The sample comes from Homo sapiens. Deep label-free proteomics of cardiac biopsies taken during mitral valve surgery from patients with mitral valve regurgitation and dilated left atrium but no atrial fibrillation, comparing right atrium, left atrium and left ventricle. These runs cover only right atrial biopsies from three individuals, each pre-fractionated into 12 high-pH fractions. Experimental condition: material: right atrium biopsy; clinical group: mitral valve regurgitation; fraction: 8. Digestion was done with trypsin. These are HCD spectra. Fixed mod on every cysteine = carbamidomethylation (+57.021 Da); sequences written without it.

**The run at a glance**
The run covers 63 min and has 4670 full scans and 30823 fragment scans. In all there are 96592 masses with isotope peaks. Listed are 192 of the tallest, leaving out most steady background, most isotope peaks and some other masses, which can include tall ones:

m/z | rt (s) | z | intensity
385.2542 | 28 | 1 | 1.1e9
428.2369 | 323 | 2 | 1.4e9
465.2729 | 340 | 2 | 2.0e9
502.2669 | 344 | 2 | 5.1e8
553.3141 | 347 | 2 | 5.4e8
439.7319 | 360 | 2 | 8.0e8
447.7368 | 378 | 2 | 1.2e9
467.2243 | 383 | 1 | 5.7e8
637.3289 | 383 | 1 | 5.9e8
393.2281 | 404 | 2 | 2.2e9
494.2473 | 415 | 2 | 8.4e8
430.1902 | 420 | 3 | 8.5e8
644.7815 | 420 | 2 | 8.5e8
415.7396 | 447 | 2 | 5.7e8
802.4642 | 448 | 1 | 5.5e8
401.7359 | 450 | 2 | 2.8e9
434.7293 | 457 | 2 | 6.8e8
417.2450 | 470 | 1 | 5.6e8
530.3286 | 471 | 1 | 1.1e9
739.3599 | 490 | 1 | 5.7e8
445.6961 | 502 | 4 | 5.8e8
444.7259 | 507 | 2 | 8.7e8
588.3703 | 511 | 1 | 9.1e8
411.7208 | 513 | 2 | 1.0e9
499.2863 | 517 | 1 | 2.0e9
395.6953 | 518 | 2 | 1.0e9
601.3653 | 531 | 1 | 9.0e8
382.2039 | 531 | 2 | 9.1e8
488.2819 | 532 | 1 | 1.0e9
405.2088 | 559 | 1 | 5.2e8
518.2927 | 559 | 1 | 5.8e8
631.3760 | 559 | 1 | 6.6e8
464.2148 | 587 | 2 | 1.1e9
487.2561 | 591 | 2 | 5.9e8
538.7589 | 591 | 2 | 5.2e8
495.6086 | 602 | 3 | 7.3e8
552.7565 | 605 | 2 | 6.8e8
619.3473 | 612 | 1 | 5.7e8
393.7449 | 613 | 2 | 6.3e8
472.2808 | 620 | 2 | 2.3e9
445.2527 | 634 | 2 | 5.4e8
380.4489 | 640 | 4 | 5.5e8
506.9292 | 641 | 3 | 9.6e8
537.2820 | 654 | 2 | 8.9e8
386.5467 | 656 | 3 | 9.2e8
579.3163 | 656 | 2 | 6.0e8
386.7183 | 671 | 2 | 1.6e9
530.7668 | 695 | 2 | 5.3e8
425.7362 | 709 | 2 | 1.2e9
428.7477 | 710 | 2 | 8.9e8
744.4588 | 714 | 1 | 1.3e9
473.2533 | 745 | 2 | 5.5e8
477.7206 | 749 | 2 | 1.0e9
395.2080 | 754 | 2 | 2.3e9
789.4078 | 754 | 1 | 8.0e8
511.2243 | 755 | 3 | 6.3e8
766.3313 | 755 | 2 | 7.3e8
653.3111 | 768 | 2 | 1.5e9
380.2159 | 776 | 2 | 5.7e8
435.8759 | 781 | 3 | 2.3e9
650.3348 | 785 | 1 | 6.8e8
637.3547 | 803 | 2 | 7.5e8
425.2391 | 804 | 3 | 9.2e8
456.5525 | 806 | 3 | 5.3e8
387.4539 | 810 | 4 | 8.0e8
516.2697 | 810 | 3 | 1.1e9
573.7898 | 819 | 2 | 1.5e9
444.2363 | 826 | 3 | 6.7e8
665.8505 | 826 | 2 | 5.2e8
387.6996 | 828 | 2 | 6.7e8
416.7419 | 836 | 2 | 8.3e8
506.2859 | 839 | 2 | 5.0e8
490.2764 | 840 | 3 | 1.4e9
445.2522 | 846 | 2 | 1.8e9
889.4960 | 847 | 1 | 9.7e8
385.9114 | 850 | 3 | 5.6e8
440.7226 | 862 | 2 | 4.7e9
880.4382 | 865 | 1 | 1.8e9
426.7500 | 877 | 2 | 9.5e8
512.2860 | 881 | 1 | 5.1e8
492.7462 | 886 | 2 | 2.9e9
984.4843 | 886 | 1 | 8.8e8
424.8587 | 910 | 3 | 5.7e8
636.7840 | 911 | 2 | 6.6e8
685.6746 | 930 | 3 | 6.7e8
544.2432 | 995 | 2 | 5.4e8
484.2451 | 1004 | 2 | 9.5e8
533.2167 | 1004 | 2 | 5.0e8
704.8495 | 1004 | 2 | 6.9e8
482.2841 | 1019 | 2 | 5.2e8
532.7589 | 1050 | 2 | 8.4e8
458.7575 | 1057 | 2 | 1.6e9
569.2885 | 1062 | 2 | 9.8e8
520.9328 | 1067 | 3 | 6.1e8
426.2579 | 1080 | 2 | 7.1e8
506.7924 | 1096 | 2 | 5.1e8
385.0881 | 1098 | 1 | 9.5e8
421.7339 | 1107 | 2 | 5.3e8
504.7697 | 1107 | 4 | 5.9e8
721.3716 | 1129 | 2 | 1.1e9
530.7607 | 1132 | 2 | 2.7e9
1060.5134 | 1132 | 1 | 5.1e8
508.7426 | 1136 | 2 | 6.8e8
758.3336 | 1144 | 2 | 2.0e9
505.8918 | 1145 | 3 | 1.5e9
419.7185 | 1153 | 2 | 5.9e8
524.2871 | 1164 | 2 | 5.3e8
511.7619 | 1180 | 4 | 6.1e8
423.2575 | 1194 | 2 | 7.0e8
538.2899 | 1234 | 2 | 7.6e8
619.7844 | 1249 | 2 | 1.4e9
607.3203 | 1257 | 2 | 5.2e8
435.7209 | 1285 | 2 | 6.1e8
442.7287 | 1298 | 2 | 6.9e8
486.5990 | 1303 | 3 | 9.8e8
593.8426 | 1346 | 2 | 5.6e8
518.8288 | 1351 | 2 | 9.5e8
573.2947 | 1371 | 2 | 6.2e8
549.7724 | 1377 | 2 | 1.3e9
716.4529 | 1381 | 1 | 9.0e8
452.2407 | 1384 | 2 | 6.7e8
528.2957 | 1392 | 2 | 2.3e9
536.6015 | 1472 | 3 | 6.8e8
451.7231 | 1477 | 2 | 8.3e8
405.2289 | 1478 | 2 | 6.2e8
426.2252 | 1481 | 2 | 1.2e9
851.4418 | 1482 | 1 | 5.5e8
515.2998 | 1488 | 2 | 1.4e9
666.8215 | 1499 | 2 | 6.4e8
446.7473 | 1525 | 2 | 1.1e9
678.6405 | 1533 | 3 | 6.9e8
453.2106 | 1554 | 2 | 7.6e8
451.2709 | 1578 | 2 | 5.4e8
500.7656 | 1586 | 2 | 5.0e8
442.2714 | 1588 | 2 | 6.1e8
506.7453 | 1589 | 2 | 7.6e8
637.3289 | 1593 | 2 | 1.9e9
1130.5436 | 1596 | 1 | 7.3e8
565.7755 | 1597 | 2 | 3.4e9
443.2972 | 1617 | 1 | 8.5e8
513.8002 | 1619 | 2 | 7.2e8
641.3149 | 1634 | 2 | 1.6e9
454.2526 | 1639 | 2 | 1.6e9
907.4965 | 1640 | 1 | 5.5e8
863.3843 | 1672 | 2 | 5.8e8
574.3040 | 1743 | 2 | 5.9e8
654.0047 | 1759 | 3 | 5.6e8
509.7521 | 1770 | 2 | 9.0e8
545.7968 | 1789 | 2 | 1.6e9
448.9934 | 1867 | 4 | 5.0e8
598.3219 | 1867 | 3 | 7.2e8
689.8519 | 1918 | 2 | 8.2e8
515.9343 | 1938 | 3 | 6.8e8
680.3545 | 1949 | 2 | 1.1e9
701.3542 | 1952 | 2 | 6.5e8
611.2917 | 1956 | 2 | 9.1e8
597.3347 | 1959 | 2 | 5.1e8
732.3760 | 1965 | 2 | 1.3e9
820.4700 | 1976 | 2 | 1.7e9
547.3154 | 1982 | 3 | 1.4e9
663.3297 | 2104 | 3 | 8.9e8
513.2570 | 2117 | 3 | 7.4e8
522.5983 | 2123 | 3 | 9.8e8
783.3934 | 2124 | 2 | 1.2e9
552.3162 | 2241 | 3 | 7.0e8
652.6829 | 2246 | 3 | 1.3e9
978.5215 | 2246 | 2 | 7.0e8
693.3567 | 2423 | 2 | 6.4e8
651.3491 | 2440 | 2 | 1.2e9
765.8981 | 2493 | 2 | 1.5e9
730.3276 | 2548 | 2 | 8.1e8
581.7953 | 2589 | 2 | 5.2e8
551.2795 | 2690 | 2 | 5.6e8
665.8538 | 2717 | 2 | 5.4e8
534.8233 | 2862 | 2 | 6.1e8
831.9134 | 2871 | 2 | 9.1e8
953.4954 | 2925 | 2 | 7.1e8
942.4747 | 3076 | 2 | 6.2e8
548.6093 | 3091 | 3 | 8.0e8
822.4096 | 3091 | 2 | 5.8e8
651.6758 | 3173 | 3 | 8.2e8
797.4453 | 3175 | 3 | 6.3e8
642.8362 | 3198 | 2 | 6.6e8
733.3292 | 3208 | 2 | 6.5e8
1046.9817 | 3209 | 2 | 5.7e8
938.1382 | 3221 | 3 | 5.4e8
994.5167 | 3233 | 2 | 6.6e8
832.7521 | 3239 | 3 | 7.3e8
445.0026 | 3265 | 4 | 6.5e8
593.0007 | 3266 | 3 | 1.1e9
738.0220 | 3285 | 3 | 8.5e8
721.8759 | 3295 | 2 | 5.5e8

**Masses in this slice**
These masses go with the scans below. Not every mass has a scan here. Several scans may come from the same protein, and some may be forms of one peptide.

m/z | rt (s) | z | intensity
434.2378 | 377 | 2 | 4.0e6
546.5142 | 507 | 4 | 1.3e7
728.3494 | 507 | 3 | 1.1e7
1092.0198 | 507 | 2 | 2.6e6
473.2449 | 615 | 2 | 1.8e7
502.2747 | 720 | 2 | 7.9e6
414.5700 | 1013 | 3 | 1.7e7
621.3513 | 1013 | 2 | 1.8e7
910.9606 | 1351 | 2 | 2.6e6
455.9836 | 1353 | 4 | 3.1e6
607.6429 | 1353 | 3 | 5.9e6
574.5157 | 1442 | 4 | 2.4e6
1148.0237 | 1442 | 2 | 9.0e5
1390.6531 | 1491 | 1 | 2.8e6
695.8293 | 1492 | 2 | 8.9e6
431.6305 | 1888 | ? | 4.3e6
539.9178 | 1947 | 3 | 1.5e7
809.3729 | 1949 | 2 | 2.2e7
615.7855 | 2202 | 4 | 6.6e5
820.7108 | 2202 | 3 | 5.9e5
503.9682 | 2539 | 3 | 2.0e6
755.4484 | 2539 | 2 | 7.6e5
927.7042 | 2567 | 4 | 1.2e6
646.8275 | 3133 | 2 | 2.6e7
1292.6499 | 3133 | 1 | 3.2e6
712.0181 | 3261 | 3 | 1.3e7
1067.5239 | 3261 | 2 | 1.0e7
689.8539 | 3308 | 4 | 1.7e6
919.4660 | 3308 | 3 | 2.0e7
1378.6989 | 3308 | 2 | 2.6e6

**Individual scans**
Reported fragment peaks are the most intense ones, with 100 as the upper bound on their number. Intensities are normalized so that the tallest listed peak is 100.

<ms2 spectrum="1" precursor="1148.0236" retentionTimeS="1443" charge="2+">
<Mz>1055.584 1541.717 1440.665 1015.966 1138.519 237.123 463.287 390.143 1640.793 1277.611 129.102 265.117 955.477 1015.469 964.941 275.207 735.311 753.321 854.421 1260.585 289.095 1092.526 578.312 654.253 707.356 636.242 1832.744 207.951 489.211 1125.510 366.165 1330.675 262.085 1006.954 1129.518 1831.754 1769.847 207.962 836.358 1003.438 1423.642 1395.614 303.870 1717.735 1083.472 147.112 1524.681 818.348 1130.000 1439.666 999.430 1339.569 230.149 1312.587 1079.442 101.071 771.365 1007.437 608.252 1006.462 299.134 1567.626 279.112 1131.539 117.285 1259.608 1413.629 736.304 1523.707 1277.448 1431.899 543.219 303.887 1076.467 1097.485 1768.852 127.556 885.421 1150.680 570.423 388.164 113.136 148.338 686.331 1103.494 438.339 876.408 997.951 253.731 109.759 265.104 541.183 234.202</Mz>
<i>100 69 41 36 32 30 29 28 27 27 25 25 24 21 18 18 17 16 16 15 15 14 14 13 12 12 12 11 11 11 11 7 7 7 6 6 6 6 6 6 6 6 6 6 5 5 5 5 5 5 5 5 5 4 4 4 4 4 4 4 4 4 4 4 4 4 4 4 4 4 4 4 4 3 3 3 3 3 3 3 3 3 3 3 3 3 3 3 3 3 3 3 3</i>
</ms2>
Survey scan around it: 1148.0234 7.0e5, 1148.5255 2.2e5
Sequences that fit:
1. TYTCQVTYQGHTFEDSTKK isolated at M+1 (prob. 0.80)
2. TYTCQVTYQGHTFQ[+0.9840]DSTKK isolated at M+1 (prob. 0.10)
Interpreted peaks (top candidate):
101.071  Q immonium
129.102  y1-H2O
147.112  y1
230.149  int TK
237.123  a2
262.085  int TC
265.117  b2
275.207  y2
289.095  int CQ
366.165  b3
388.164  int CQV
390.143  int TCQ
463.287  y4
489.211  int TCQV
578.312  y5
636.242  b5-H2O
654.253  b5
707.356  y6
735.311  b6-H2O
753.321  b6
771.365  y13++
836.358  b7-H2O
854.421  y7
876.408  y15-NH3++
955.477  y8
964.941  y16++
999.430  b8-H2O
1006.462  y17-H2O++
1006.954  y17-NH3++
1015.469  y17++
1015.966  y17++ 13C
1092.526  y9
1131.539  y10-H2O
1138.519  p-H2O++
1259.608  y11-H2O
1260.585  y11-NH3
1277.611  y11
1339.569  b11
1423.642  y12-NH3
1440.665  y12
1523.707  y13-H2O
1524.681  y13-NH3
1541.717  y13
1640.793  y14
1768.852  y15
1769.847  y15 13C
1831.754  b15
1832.744  b15 13C

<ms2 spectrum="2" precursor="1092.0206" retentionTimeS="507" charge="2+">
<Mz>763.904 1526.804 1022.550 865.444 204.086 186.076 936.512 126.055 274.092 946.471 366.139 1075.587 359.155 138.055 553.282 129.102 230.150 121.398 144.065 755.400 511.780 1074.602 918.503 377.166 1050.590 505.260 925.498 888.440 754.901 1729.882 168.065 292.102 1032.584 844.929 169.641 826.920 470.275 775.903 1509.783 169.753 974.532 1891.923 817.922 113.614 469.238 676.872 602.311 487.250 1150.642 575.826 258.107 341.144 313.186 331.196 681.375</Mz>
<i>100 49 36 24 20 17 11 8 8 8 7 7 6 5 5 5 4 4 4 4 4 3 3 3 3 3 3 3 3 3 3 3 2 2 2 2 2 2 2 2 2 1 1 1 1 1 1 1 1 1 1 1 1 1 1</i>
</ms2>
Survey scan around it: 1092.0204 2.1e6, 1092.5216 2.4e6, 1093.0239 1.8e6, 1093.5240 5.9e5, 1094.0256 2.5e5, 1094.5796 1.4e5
Sequences that fit:
1. SSTTKPPFKPHGSR, carrying O-linked sugar of composition HexNAc1Hex1NeuAc1 (+656.228 Da) at an undetermined site (prob. 0.90)
Interpreted peaks:
138.055  ox HexNAc fragment
144.065  ox HexNAc fragment
168.065  ox HexNAc-2H2O
186.076  ox HexNAc-H2O
204.086  ox HexNAc
230.150  int TK
258.107  b3-H2O
274.092  ox NeuAc-H2O
292.102  ox NeuAc
313.186  int TTK-H2O
331.196  int TTK
359.155  b4-H2O
366.139  ox HexHexNAc
377.166  b4
470.275  int KPPF
487.250  b5-H2O
505.260  b5
511.780  y9++
553.282  y5
575.826  y10++
602.311  b6
676.872  y12++
681.375  y6
763.904  Y0++
865.444  Y1++
925.498  y8
974.532  b9
1022.550  y9
1150.642  y10
1526.804  Y0
1729.882  Y1

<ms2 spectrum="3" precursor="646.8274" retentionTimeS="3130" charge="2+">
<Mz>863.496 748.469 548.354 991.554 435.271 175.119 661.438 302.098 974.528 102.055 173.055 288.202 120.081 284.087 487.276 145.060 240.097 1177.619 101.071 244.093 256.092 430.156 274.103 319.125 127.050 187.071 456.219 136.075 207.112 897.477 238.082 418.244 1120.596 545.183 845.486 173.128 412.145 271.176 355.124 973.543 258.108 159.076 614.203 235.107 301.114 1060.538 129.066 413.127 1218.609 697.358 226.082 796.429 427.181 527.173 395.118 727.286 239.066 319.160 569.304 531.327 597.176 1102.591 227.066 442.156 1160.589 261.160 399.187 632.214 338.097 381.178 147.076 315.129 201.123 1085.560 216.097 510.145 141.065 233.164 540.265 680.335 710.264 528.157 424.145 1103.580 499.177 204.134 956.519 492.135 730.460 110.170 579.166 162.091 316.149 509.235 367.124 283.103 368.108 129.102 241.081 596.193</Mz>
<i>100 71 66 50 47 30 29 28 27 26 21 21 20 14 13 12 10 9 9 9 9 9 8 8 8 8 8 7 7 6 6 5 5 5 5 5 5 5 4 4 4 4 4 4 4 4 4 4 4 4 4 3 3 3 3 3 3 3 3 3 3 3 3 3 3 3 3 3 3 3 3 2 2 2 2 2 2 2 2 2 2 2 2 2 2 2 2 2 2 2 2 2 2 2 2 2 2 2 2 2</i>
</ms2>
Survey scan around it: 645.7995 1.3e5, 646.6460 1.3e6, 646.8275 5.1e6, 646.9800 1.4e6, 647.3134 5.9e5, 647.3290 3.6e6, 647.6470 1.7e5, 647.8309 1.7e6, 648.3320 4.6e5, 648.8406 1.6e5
Sequences that fit:
1. N[+0.9840]GEQDSILFIR (prob. 0.99)
Interpreted peaks:
101.071  Q immonium
102.055  E immonium
120.081  F immonium
145.060  a2
159.076  int GE-CO
173.055  b2
173.128  int SI-CO
175.119  y1
187.071  int GE
201.123  int SI
216.097  int QD-CO
233.164  int LF-CO
240.097  int EQ-H2O
244.093  int QD
258.108  int EQ
261.160  int LF
271.176  y2-NH3
274.103  a3
284.087  b3-H2O
288.202  y2
302.098  b3
315.129  int GEQ
316.149  int DSI
412.145  b4-H2O
413.127  b4-NH3
418.244  y3-NH3
430.156  b4
435.271  y3
487.276  y8-H2O++
527.173  b5-H2O
528.157  b5-NH3
531.327  y4-NH3
545.183  b5
548.354  y4
614.203  b6-H2O
632.214  b6
661.438  y5
727.286  b7-H2O
730.460  y6-H2O
748.469  y6
845.486  y7-H2O
863.496  y7
973.543  y8-H2O
974.528  y8-NH3
991.554  y8
1102.591  y9-H2O
1103.580  y9-NH3
1120.596  y9
1160.589  y10-NH3
1177.619  y10

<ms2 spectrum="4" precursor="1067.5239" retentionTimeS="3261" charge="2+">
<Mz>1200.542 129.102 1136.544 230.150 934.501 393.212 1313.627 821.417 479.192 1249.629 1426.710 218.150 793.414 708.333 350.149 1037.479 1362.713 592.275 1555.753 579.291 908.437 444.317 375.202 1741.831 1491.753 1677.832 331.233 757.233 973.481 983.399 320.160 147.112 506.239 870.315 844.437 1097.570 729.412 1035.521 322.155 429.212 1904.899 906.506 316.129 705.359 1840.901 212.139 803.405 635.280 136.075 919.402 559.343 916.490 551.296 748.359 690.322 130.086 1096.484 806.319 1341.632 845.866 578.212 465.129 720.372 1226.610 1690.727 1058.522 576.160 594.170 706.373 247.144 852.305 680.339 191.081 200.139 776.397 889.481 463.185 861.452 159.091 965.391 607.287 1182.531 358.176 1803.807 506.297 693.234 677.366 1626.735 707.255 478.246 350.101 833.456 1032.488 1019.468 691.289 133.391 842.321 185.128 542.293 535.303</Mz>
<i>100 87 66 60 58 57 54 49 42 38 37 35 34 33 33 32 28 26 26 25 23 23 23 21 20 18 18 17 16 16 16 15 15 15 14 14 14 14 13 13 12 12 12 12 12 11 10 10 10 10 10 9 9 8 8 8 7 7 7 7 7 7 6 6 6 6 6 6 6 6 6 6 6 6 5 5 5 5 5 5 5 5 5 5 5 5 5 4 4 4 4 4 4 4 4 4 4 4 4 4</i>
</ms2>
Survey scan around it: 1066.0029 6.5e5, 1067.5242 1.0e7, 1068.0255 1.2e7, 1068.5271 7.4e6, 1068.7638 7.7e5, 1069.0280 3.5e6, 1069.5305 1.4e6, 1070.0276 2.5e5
Sequences that fit:
1. TKYWELIYEDSM[+15.9949]DLIAK (prob. 0.99)
Interpreted peaks:
129.102  y1-H2O
130.086  y1-NH3
136.075  Y immonium
147.112  y1
159.091  W immonium
185.128  int IA
200.139  y2-H2O
212.139  b2-H2O
218.150  y2
230.150  b2
316.129  int WE
322.155  int YW-CO
331.233  y3
350.101  int DSM[+15.9949]
350.149  int YW
375.202  b3-H2O
393.212  b3
429.212  int WEL
444.317  y4
463.185  int SM[+15.9949]DL
465.129  int DSM[+15.9949]D
478.246  int KYW
479.192  int YWE
542.293  int WELI
551.296  a4
559.343  y5
579.291  b4
592.275  int YWEL
607.287  int KYWE
680.339  a5
690.322  b5-H2O
706.373  y6
708.333  b5
729.412  y7-CH4SO
793.414  y7
803.405  b6-H2O
821.417  b6
844.437  y8-CH4SO
845.866  b13++
906.506  a7
908.437  y8
916.490  b7-H2O
934.501  b7
973.481  y9-CH4SO
1019.468  y9-H2O
1035.521  p-CH4SO++
1037.479  y9
1058.522  p-H2O++
1097.570  b8
1136.544  y10-CH4SO
1182.531  y10-H2O
1200.542  y10
1226.610  b9
1249.629  y11-CH4SO
1313.627  y11
1341.632  b10
1362.713  y12-CH4SO
1426.710  y12
1491.753  y13-CH4SO
1555.753  y13
1626.735  b13-CH4SO
1677.832  y14-CH4SO
1690.727  b13
1741.831  y14
1803.807  b14
1840.901  y15-CH4SO
1904.899  y15

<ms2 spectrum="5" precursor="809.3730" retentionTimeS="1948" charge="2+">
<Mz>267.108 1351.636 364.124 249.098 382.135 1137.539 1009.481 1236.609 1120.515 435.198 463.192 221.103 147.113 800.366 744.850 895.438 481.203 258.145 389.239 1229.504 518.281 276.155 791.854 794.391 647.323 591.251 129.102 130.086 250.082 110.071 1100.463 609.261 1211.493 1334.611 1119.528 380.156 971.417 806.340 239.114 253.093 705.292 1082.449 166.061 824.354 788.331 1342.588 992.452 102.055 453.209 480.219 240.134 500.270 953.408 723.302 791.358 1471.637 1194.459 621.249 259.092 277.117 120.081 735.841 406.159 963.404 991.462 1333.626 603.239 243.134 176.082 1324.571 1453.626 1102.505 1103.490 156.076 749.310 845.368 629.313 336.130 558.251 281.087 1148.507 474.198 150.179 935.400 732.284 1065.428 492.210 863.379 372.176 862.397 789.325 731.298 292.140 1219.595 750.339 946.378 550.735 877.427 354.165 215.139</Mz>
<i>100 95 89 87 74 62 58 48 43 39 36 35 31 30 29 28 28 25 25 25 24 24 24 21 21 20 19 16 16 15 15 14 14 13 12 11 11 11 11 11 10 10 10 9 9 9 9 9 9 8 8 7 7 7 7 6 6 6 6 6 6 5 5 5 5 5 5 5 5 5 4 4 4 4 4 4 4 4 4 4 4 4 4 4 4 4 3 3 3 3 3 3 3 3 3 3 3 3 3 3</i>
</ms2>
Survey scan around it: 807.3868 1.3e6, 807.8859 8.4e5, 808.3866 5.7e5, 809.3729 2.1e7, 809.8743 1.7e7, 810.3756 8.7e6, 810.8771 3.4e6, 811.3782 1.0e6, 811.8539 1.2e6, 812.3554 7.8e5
Sequences that fit:
1. EHDVQNTFEELEK (prob. 0.99)
Interpreted peaks:
102.055  a1
110.071  H immonium
120.081  F immonium
129.102  y1-H2O
130.086  y1-NH3
147.113  y1
215.139  int EL-CO
239.114  a2
243.134  int EL
249.098  b2-H2O
253.093  int HD
258.145  y2-H2O
259.092  int EE
267.108  b2
276.155  y2
277.117  int FE
354.165  int EEL-H2O
364.124  b3-H2O
372.176  int EEL
382.135  b3
389.239  y3
406.159  int FEE
453.209  a4
463.192  b4-H2O
480.219  int HDVQ
481.203  b4
492.210  int NTFE
500.270  y4-H2O
518.281  y4
550.735  b9++
591.251  b5-H2O
609.261  b5
629.313  y5-H2O
647.323  y5
705.292  b6-H2O
723.302  b6
735.841  y12-H2O++
744.850  y12++
794.391  y6
800.366  p-H2O++
806.340  b7-H2O
824.354  b7
877.427  y7-H2O
895.438  y7
953.408  b8-H2O
971.417  b8
991.462  y8-H2O
992.452  y8-NH3
1009.481  y8
1082.449  b9-H2O
1100.463  b9
1119.528  y9-H2O
1120.515  y9-NH3
1137.539  y9
1211.493  b10-H2O
1229.504  b10
1236.609  y10
1324.571  b11-H2O
1333.626  y11-H2O
1334.611  y11-NH3
1342.588  b11
1351.636  y11
1453.626  b12-H2O
1471.637  b12

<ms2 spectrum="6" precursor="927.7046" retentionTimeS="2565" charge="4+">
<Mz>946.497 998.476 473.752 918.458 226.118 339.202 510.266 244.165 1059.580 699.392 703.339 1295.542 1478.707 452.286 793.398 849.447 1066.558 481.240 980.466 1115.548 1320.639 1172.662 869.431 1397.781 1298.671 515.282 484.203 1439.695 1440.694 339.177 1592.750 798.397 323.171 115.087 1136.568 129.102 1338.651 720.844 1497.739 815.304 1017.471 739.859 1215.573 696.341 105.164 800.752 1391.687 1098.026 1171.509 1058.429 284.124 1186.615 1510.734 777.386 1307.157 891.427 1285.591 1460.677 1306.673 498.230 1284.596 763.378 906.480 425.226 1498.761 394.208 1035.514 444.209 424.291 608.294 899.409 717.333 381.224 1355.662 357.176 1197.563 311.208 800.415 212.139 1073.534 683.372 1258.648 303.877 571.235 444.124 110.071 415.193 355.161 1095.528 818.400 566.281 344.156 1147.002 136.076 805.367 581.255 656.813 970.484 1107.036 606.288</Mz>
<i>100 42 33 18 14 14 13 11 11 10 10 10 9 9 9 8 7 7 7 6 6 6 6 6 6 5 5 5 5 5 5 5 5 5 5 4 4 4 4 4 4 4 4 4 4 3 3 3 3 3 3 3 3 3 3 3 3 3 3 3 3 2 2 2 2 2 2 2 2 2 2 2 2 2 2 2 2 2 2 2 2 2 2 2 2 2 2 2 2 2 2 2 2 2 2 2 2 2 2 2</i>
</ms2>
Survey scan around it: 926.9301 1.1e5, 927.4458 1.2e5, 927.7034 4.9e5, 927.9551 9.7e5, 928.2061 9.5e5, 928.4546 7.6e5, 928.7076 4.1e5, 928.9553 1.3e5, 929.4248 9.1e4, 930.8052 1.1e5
Sequences that fit:
1. VKEASPADAEPPQASPGQGAGS[+79.9663]PTPQLLPPIEEHPK (prob. 0.75)
2. VKEASPADAEPPQASPGQGAGSPT[+79.9663]PQLLPPIEEHPK (prob. 0.05)
Interpreted peaks (top candidate):
110.071  H immonium
129.102  y1-H2O
226.118  int PQ
244.165  y2
284.124  int PAD
323.171  int PPQ
339.202  b3-H2O
355.161  int PADA
381.224  y3
394.208  int PPQA
425.226  y7++
452.286  int PQLL
473.752  y8++
481.240  int PPQAS
484.203  int PADAE
510.266  y4
515.282  b5
566.281  int PPIEE
581.255  int PADAEP
606.288  int PIEEH
683.372  b7
696.341  b14++
699.392  y12++
703.339  int PPIEEH
739.859  b15++
798.397  b8
849.447  y7
869.431  b9
946.497  y8
970.484  a10
980.466  b10-H2O
998.476  b10
1059.580  y9
1066.558  y21-H3PO4++
1095.528  b11
1115.548  y21++
1147.002  b24-H2O++
1172.662  y10
1306.673  y26-H3PO4++
1320.639  b13
1355.662  y26++
1391.687  b14
1397.781  y12
1478.707  b15

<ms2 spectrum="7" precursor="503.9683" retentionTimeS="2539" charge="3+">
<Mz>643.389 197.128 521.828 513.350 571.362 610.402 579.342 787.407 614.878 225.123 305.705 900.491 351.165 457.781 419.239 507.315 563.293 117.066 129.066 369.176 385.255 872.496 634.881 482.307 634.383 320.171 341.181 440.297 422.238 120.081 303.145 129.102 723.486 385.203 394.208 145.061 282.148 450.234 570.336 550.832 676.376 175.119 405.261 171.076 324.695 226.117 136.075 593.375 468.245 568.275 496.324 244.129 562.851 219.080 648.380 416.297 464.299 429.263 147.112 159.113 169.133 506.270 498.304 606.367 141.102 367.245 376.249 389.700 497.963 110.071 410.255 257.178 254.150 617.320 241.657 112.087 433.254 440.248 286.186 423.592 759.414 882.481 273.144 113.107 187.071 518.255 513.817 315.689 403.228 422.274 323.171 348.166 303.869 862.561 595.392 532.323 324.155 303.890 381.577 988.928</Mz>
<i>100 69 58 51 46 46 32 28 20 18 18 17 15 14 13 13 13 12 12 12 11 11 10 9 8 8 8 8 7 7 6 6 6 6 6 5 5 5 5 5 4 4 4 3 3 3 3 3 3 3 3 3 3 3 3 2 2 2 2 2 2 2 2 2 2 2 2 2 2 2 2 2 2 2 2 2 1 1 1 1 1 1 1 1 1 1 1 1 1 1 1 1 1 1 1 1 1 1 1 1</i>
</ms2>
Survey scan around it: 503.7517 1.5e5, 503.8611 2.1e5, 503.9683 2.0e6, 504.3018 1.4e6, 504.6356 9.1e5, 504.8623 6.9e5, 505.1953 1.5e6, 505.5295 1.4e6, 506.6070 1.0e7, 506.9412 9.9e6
Sequences that fit:
1. [-17.0265]-QIGSVYRLPPLRK (prob. 0.99)
Interpreted peaks:
112.087  R-NH3 immonium
117.066  int GS-CO
129.102  y1-H2O
136.075  Y immonium
145.061  int GS
147.112  y1
197.128  a2
225.123  b2
226.117  int GSV-H2O
244.129  int GSV
254.150  a3
257.178  y4++
282.148  b3
286.186  y2-NH3
305.705  y5++
320.171  int YR
341.181  a4
351.165  b4-H2O
367.245  int RLP
369.176  b4
385.203  b7-H2O++
394.208  b7++
410.255  y10+++
416.297  y3
419.239  int VYR
429.263  y11+++
433.254  int YRL
440.248  a5
440.297  y7++
450.234  b5-H2O
464.299  int RLPP
468.245  b5
496.324  y4-NH3
497.963  p-H2O+++
506.270  int SVYR
513.350  y4
521.828  y8++
532.323  int VYRL
562.851  y9-NH3++
571.362  y9++
593.375  y5-NH3
606.367  y10-NH3++
610.402  y5
614.878  y10++
634.383  y11-H2O++
634.881  y11-NH3++
643.389  y11++
723.486  y6
759.414  a7
787.407  b7
862.561  y7-NH3
872.496  a8
882.481  b8-H2O
900.491  b8

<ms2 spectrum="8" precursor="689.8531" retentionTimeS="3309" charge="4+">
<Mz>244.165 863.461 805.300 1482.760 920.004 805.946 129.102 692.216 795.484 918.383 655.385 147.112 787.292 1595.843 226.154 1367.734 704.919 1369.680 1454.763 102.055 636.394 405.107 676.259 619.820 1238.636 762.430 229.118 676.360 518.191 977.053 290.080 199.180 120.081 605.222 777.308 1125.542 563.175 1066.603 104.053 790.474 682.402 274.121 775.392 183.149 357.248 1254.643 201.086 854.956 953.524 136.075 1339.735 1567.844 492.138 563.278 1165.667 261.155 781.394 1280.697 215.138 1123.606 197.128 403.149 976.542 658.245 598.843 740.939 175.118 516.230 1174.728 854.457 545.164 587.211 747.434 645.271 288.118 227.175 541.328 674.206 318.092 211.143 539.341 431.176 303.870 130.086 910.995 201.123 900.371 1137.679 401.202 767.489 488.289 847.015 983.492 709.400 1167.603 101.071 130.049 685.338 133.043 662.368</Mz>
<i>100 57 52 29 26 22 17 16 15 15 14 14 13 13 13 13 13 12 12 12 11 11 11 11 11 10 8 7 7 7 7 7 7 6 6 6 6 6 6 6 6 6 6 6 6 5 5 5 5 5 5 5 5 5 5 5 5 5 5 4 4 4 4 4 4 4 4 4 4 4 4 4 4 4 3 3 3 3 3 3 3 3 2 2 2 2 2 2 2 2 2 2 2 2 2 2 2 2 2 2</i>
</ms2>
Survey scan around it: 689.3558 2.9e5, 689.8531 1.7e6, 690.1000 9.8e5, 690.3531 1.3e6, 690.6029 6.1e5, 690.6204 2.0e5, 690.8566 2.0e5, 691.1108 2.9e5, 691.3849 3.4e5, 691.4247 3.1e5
Sequences that fit:
1. ICEDSAEILDSDVLDRPLNIMIPK (prob. 0.99)
Interpreted peaks:
102.055  E immonium
104.053  M immonium
129.102  y1-H2O
130.086  y1-NH3
133.043  C(cam) immonium
147.112  y1
183.149  int PL-CO
199.180  int IL-CO
201.086  int AE
201.123  int LD-CO
211.143  int PL
226.154  y2-H2O
227.175  int IL
229.118  int LD
244.165  y2
274.121  b2
288.118  int SAE
290.080  int CE
318.092  int DSD
357.248  y3
401.202  int SAEI
405.107  int CED
431.176  int LDSD
488.289  y4
492.138  int CEDS
518.191  b4
541.328  y9++
587.211  b5-H2O
598.843  y10++
605.222  b5
655.385  y11++
658.245  b6-H2O
676.259  b6
704.919  y12++
762.430  y13++
777.308  a7
787.292  b7-H2O
805.300  b7
805.946  y14++
854.457  y15-H2O++
854.956  y15-NH3++
863.461  y15++
900.371  b8-H2O
910.995  y16-H2O++
918.383  b8
920.004  y16++
976.542  y17++
977.053  y17++ 13C

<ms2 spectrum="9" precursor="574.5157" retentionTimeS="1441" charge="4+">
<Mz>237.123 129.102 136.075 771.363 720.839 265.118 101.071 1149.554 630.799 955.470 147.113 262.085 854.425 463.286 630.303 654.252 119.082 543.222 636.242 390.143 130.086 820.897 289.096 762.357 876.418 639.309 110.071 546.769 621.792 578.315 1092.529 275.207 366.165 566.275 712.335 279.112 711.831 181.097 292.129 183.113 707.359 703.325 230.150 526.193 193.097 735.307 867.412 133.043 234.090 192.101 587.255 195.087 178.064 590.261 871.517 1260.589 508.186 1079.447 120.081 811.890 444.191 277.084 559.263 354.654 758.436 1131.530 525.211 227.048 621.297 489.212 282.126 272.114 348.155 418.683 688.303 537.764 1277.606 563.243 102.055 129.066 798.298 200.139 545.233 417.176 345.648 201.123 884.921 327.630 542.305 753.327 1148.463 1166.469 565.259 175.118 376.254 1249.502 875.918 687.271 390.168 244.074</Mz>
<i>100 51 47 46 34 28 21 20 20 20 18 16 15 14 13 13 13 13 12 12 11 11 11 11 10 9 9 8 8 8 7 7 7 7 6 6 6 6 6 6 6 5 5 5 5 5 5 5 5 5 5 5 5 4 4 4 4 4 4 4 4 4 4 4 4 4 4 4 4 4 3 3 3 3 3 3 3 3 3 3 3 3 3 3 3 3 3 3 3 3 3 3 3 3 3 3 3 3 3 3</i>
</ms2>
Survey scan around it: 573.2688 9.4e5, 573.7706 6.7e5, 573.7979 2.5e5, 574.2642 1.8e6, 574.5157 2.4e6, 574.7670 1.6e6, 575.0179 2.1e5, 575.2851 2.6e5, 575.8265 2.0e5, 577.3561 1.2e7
Sequences that fit:
1. TYTCQVTYQGHTFEDSTKK isolated at M+1 (prob. 0.80)
2. TYTCQVTYQGHTFQ[+0.9840]DSTKK isolated at M+1 (prob. 0.10)
Interpreted peaks (top candidate):
101.071  Q immonium
102.055  E immonium
110.071  H immonium
120.081  F immonium
129.102  y1-H2O
130.086  y1-NH3
133.043  C(cam) immonium
136.075  Y immonium
147.113  y1
183.113  int VT-H2O
195.087  int GH
201.123  int VT
230.150  int TK
234.090  int TC-CO
237.123  a2
244.074  int TC-H2O
262.085  int TC
265.118  b2
275.207  y2
289.096  int CQ
292.129  int YQ
348.155  b3-H2O
366.165  b3
376.254  y3
390.143  int TCQ
463.286  y4
489.212  int TCQV
508.186  b4-H2O
526.193  b4
537.764  y9-H2O++
546.769  y9++
566.275  y10-H2O++
578.315  y5
630.303  y11-H2O++
630.799  y11-NH3++
636.242  b5-H2O
639.309  y11++
654.252  b5
707.359  y6
711.831  y12-H2O++
712.335  y12-H2O++ 13C
720.839  y12++
735.307  b6-H2O
753.327  b6
762.357  y13-H2O++
771.363  y13++
811.890  y14-H2O++
820.897  y14++
854.425  y7
875.918  y15-H2O++
876.418  y15-NH3++
884.921  y15++
955.470  y8
1092.529  y9
1131.530  y10-H2O
1149.554  y10
1260.589  y11-NH3
1277.606  y11

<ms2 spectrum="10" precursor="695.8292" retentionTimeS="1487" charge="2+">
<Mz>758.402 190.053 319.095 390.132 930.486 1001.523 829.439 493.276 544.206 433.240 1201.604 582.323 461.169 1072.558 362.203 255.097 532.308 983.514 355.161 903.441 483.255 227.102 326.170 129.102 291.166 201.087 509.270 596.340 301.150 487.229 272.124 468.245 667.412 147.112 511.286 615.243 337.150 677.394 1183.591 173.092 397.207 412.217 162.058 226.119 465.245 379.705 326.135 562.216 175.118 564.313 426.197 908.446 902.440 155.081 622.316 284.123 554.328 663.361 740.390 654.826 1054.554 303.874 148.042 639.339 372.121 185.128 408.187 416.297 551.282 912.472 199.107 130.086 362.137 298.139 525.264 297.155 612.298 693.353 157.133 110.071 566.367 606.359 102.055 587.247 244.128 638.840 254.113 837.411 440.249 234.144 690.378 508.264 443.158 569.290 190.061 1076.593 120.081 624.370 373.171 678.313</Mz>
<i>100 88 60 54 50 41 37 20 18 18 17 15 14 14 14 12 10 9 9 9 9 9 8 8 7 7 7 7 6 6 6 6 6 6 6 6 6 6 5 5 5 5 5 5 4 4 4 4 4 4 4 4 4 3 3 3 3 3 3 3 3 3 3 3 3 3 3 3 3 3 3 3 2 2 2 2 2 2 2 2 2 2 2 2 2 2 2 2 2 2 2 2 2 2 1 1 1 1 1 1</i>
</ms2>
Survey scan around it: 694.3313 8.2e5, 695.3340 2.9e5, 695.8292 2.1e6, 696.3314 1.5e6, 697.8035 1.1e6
Sequences that fit:
1. [+42.0106]-M[+15.9949]EAATAPEVAAGSK (prob. 0.99)
Interpreted peaks:
102.055  E immonium
129.102  y1-H2O
130.086  y1-NH3
147.112  y1
155.081  int AT-H2O
162.058  a1
173.092  int AT
190.053  b1
199.107  int PE-CO
201.087  int EA
226.119  int AAT-H2O
227.102  int PE
234.144  y2
244.128  int AAT
254.113  int EAA-H2O
255.097  b2-CH4SO
272.124  int EAA
291.166  y3
298.139  int APE
319.095  b2
326.135  b3-CH4SO
326.170  int PEV
362.137  a3
362.203  y4
372.121  b3-H2O
373.171  int EAAT
379.705  y8++
390.132  b3
397.207  int APEV
433.240  y5
443.158  b4-H2O
461.169  b4
468.245  int PEVAA
525.264  int PEVAAG
532.308  y6
544.206  b5-H2O
562.216  b5
615.243  b6-H2O
740.390  y8-H2O
758.402  y8
829.439  y9
912.472  y10-H2O
930.486  y10
983.514  y11-H2O
1001.523  y11
1054.554  y12-H2O
1072.558  y12
1183.591  y13-H2O
1201.604  y13

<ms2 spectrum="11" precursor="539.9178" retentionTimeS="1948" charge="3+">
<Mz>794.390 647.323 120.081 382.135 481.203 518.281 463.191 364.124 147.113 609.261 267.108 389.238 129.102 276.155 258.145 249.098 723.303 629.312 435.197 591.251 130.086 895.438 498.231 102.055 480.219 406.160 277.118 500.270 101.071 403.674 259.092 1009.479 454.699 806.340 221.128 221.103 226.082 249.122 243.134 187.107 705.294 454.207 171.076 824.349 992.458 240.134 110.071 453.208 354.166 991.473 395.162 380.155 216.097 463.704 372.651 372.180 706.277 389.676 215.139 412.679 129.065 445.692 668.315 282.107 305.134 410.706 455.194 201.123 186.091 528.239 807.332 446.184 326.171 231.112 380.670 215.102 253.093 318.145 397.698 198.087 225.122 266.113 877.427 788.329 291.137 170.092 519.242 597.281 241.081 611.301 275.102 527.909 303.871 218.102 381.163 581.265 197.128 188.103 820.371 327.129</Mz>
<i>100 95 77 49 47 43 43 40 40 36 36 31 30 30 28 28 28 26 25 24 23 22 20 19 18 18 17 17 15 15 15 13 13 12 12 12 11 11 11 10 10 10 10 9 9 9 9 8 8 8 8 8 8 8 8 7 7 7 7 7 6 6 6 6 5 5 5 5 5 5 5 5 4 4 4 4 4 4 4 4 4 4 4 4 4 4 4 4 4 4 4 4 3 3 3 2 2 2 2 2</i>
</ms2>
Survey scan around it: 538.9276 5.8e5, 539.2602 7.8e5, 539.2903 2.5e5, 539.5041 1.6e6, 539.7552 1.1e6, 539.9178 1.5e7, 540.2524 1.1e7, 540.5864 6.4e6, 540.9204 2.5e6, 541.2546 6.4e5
The same neutral mass as scan 5, in a different charge state and at about the same time. Shared peaks include scan 5's y1, y2, y3, y4, y5, y6, y7 and y8.
Sequences that fit:
1. EHDVQNTFEELEK (prob. 0.99)
Interpreted peaks:
101.071  Q immonium
102.055  a1
110.071  H immonium
120.081  F immonium
129.102  y1-H2O
130.086  y1-NH3
147.113  y1
187.107  int DV-CO
188.103  int NT-CO
198.087  int NT-H2O
215.102  int DV
215.139  int EL-CO
216.097  int NT
221.128  int TF-CO
225.122  int EL-H2O
231.112  int TF-H2O
241.081  int EE-H2O
243.134  int EL
249.098  b2-H2O
249.122  int TF
253.093  int HD
258.145  y2-H2O
259.092  int EE
267.108  b2
276.155  y2
277.118  int FE
305.134  b5++
364.124  b3-H2O
382.135  b3
389.238  y3
397.698  y6++
403.674  b7-H2O++
406.160  int FEE
412.679  b7++
453.208  a4
463.191  b4-H2O
480.219  int HDVQ
481.203  b4
500.270  y4-H2O
518.281  y4
519.242  int FEEL
581.265  a5
591.251  b5-H2O
609.261  b5
629.312  y5-H2O
647.323  y5
705.294  b6-H2O
706.277  b6-NH3
723.303  b6
794.390  y6
806.340  b7-H2O
807.332  b7-NH3
824.349  b7
877.427  y7-H2O
895.438  y7
991.473  y8-H2O
992.458  y8-NH3
1009.479  y8

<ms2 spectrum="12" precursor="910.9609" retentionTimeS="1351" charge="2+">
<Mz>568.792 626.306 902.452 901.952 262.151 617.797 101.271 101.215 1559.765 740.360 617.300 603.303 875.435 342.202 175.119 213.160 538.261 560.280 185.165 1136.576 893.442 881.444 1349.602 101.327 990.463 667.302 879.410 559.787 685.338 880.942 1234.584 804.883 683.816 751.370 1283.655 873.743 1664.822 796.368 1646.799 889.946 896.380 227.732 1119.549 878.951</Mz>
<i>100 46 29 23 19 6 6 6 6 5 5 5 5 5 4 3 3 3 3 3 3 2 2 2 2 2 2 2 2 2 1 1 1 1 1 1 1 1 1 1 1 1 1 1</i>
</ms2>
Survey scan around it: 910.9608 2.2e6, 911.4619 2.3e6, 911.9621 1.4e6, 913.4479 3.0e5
Sequences that fit:
1. LVEIDN[+0.9840]GKQREFESR (prob. 0.99)
Interpreted peaks:
175.119  y1
185.165  a2
213.160  b2
262.151  y2
342.202  b3
538.261  y4
559.787  y9-H2O++
560.280  y9-NH3++
568.792  y9++
617.300  y10-H2O++
617.797  y10-NH3++
626.306  y10++
667.302  y5
683.816  y11++
685.338  b6
740.360  y12++
796.368  y13-NH3++
804.883  y13++
901.952  p-H2O++
902.452  p-NH3++
1119.549  y9-NH3
1136.576  y9
1234.584  y10-NH3
1283.655  b11
1349.602  y11-NH3
1559.765  b13
1646.799  b14

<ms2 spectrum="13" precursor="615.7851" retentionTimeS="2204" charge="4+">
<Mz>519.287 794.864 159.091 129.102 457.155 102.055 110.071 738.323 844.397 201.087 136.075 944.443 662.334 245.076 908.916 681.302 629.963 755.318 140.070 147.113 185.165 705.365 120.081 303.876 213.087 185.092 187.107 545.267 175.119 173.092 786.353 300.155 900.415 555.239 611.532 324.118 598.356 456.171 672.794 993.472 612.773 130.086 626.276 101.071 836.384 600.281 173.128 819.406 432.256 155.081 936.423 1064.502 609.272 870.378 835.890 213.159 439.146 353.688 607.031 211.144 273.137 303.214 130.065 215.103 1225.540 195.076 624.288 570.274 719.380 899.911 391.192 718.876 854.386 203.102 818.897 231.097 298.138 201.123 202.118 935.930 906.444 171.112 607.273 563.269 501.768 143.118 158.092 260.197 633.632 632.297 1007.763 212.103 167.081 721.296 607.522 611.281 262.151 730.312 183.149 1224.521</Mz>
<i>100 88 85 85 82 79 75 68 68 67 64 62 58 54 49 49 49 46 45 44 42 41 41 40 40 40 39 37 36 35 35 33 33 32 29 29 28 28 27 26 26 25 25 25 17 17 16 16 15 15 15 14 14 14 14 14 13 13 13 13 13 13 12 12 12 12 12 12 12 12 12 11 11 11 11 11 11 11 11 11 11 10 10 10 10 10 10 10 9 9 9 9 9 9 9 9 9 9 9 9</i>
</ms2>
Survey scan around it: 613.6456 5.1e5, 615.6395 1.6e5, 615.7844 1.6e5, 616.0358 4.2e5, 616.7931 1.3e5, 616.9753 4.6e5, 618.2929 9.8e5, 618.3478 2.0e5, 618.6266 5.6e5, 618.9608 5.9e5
Sequences that fit:
1. QTEDVAEVLNHCASSNWSERK (prob. 0.99)
Interpreted peaks:
101.071  a1
102.055  E immonium
110.071  H immonium
129.102  y1-H2O
130.086  y1-NH3
143.118  int VA-CO
147.113  y1
159.091  W immonium
171.112  int VA
173.092  int AE-CO
185.165  int VL-CO
187.107  int DV-CO
201.087  int AE
202.118  a2
203.102  int TE-CO
212.103  b2-H2O
213.087  b2-NH3
213.159  int VL
215.103  int DV
231.097  int TE
245.076  int ED
300.155  int VAE
303.214  y2
432.256  y3
456.171  b4-H2O
457.155  b4-NH3
519.287  y4
555.239  b5-H2O
563.269  y14+++
611.281  p-H2O++++
611.532  p-NH3++++
612.773  y10++
626.276  b6-H2O
629.963  y16+++
672.794  y11-NH3++
681.302  y11++
705.365  y5
738.323  y12++
755.318  b7-H2O
786.353  y13-NH3++
794.864  y13++
819.406  y6
835.890  y14-NH3++
844.397  y14++
854.386  b8-H2O
899.911  y15-H2O++
900.415  y15-NH3++
906.444  y7
908.916  y15++
935.930  y16-NH3++
936.423  y16-NH3++ 13C
944.443  y16++
993.472  y8
1064.502  y9

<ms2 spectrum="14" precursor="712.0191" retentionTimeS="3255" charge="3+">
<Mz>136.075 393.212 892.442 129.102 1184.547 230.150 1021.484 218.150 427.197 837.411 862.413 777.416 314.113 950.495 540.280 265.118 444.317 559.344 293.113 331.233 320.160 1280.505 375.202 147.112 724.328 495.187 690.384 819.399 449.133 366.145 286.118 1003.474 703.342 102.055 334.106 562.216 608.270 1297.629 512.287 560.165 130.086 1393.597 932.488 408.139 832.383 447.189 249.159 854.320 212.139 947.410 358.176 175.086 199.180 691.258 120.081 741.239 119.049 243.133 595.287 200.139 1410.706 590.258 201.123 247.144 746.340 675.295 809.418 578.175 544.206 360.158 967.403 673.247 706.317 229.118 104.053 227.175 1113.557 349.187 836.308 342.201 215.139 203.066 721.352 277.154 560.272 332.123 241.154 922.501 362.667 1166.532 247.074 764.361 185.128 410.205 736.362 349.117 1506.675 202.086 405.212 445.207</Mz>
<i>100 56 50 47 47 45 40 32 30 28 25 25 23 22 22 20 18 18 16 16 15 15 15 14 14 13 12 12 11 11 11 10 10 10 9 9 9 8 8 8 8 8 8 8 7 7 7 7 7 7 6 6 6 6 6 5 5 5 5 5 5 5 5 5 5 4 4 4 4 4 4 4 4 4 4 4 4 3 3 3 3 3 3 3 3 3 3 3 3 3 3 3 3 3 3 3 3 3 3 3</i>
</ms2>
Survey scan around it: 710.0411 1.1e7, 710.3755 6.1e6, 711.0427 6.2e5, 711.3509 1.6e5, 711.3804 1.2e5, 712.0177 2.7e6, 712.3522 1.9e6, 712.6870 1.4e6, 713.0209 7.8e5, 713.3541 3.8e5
Same neutral mass as scan 4, at another charge and at about the same time. A modification may sit on another residue here, which would move the fragments between the two sites. Shared peaks include scan 4's b2, b3, y1, y2, y3, y4 and y5.
Sequences that fit:
1. TKYW[+15.9949]ELIYEDSMDLIAK (prob. 0.90)
Interpreted peaks:
102.055  E immonium
104.053  M immonium
129.102  y1-H2O
130.086  y1-NH3
136.075  Y immonium
147.112  y1
185.128  int IA
199.180  int LI-CO
200.139  y2-H2O
201.123  y2-NH3
203.066  int DS
212.139  b2-H2O
215.139  int EL-CO
218.150  y2
227.175  int LI
229.118  int DL
230.150  b2
243.133  int EL
247.074  int MD
249.159  int IY-CO
265.118  int YE-CO
277.154  int IY
293.113  int YE
314.113  int W[+15.9949]E-H2O
331.233  y3
332.123  int W[+15.9949]E
334.106  int DSM
342.201  int DLI
360.158  int MDL
362.667  b5++
366.145  int YW[+15.9949]
375.202  b3-H2O
393.212  b3
408.139  int YED
410.205  b6-H2O++
427.197  int W[+15.9949]EL-H2O
444.317  y4
445.207  int W[+15.9949]EL
447.189  int SMDL
449.133  int DSMD
495.187  int YW[+15.9949]E
559.344  y5
595.287  b4
608.270  int YW[+15.9949]EL
690.384  y6
706.317  b5-H2O
724.328  b5
777.416  y7
809.418  a6
819.399  b6-H2O
837.411  b6
862.413  y14-H2O++
892.442  y8
922.501  a7
932.488  b7-H2O
950.495  b7
1003.474  y9-H2O
1021.484  y9
1113.557  b8
1166.532  y10-H2O
1184.547  y10
1297.629  y11
1410.706  y12

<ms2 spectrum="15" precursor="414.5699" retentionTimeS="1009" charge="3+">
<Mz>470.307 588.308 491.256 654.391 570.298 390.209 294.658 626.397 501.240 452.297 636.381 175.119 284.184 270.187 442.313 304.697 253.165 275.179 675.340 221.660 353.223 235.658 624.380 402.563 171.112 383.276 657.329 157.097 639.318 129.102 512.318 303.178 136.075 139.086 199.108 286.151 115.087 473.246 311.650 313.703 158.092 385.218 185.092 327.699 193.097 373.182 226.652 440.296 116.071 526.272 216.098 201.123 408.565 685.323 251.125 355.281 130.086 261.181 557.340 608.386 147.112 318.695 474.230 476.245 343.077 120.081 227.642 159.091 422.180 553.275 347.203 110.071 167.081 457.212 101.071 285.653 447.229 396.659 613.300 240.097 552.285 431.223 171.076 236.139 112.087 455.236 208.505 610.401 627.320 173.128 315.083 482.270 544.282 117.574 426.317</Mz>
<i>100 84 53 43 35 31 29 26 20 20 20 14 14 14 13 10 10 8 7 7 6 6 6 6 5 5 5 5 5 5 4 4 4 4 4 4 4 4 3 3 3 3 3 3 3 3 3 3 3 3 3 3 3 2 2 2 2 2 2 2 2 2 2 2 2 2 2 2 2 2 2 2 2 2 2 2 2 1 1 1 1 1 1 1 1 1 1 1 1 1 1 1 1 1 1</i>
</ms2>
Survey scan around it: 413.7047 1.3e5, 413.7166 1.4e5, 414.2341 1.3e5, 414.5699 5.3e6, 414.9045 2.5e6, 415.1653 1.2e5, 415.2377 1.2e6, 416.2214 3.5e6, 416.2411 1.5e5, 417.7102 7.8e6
Sequences that fit:
1. LRLSPSPTSQR (prob. 0.99)
Interpreted peaks:
101.071  Q immonium
112.087  R-NH3 immonium
157.097  int SP-CO
158.092  y1-NH3
167.081  int SP-H2O
171.112  int PT-CO
173.128  int LS-CO
175.119  y1
185.092  int SP
199.108  int PT
201.123  int LS
216.098  int SQ
226.652  b4-H2O++
235.658  b4++
253.165  b2-NH3
275.179  b5-H2O++
284.184  b5++
285.653  y5-H2O++
286.151  y2-NH3
294.658  y5++
303.178  y2
318.695  b6-H2O++
327.699  b6++
355.281  a3
373.182  y3-NH3
383.276  b3
390.209  y3
408.565  p-H2O+++
442.313  a4
452.297  b4-H2O
470.307  b4
473.246  y4-H2O
474.230  y4-NH3
491.256  y4
570.298  y5-H2O
588.308  y5
626.397  a6
636.381  b6-H2O
654.391  b6
657.329  y6-H2O
675.340  y6

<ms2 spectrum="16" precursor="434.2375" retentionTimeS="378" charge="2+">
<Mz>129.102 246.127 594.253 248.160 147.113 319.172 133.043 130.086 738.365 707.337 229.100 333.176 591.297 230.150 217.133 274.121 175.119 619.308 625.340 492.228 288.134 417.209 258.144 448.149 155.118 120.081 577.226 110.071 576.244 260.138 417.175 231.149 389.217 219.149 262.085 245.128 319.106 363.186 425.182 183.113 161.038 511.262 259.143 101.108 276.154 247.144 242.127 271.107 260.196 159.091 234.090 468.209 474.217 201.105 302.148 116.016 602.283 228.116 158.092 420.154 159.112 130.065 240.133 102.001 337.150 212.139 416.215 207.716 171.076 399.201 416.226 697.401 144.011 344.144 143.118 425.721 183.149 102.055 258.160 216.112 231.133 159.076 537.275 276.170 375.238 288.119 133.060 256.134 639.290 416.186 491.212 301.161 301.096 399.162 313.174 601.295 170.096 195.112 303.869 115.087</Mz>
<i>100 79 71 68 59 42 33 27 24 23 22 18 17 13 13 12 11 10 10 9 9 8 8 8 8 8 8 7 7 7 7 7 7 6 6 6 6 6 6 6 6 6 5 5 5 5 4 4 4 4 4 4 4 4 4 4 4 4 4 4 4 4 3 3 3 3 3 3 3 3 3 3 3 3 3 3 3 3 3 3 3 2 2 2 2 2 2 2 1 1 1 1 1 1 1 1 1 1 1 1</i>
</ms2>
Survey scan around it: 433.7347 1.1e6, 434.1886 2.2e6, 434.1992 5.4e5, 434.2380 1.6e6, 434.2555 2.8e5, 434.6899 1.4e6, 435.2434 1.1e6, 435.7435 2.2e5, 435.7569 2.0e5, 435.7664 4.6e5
Sequences that fit:
1. KFVEDTK isolated at M+1 (prob. 0.99)
Interpreted peaks:
101.108  a1
102.055  E immonium
120.081  F immonium
129.102  y1-H2O
130.086  y1-NH3
147.113  y1
230.150  y2-H2O
231.133  y2-NH3
248.160  y2
258.160  b2-H2O
259.143  b2-NH3
276.170  b2
344.144  int VED
363.186  y3
375.238  b3
474.217  y4-H2O
491.212  int FVED
492.228  y4
591.297  y5
601.295  b5-H2O
602.283  b5-NH3
619.308  b5
738.365  y6

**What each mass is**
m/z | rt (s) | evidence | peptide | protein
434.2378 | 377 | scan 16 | KFVEDTK isolated at M+1 | CBR1 (or a close relative)
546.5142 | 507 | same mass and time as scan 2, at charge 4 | SSTTKPPFKPHGSR + O-linked sugar of composition HexNAc1Hex1NeuAc1 (+656.228 Da) (site open) | HRG
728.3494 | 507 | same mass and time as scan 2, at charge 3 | SSTTKPPFKPHGSR and O-linked sugar of composition HexNAc1Hex1NeuAc1 (+656.228 Da), position not fixed by the fragments | HRG
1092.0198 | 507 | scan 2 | SSTTKPPFKPHGSR, carrying O-linked sugar of composition HexNAc1Hex1NeuAc1 (+656.228 Da) at an undetermined site | HRG
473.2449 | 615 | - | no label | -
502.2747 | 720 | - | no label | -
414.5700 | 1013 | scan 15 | LRLSPSPTSQR | LMNA
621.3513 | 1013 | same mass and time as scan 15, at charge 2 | LRLSPSPTSQR | LMNA
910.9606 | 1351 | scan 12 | LVEIDN[+0.9840]GKQREFESR | LMNA
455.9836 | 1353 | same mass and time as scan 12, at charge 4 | LVEIDN[+0.9840]GKQREFESR | LMNA
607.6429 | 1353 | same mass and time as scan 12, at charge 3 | LVEIDN[+0.9840]GKQREFESR | LMNA
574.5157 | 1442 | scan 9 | TYTCQVTYQGHTFEDSTKK isolated at M+1 (uncertain) | -
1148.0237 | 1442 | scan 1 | TYTCQVTYQGHTFEDSTKK isolated at M+1 (uncertain) | -
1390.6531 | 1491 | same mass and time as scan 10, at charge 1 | [+42.0106]-M[+15.9949]EAATAPEVAAGSK | MYBPHL
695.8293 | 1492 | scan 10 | [+42.0106]-M[+15.9949]EAATAPEVAAGSK | MYBPHL
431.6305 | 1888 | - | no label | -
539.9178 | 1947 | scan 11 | EHDVQNTFEELEK | CBR4
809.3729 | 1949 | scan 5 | EHDVQNTFEELEK | CBR4
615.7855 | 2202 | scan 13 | QTEDVAEVLNHCASSNWSERK | CLASP1
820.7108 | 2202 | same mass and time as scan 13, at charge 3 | QTEDVAEVLNHCASSNWSERK | CLASP1
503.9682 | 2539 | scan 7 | [-17.0265]-QIGSVYRLPPLRK | HRG
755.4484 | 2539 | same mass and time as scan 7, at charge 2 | [-17.0265]-QIGSVYRLPPLRK | HRG
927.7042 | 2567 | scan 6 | VKEASPADAEPPQASPGQGAGS[+79.9663]PTPQLLPPIEEHPK (uncertain) | MYBPHL, if the peptide is right
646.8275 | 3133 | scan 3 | N[+0.9840]GEQDSILFIR | MYBPHL
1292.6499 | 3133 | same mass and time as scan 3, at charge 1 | N[+0.9840]GEQDSILFIR | MYBPHL
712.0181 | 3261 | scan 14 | TKYW[+15.9949]ELIYEDSMDLIAK | CS
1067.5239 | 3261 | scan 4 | TKYWELIYEDSM[+15.9949]DLIAK | CS
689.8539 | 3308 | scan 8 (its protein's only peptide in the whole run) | ICEDSAEILDSDVLDRPLNIMIPK | TNPO1 (rests on one peptide)
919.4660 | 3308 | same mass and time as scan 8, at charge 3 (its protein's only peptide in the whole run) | ICEDSAEILDSDVLDRPLNIMIPK | TNPO1 (rests on one peptide)
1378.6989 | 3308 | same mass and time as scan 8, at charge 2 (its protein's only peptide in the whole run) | ICEDSAEILDSDVLDRPLNIMIPK | TNPO1 (rests on one peptide)

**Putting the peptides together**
- Scans 2 and 7: 2 peptides of Histidine-rich glycoprotein (HRG, P04196). These scans cover residues 271-284 and 454-466 of its 525 residues.
- Scans 3 and 10: 2 peptides of Myosin-binding protein H-like (MYBPHL, A2RUH7). These scans cover residues 1-14 and 103-113 of its 354 residues. Scan 6 may belong here too.
- Scans 12 and 15: 2 peptides of Prelamin-A/C (LMNA, P02545). These scans cover residues 226-240 and 387-397 of its 664 residues.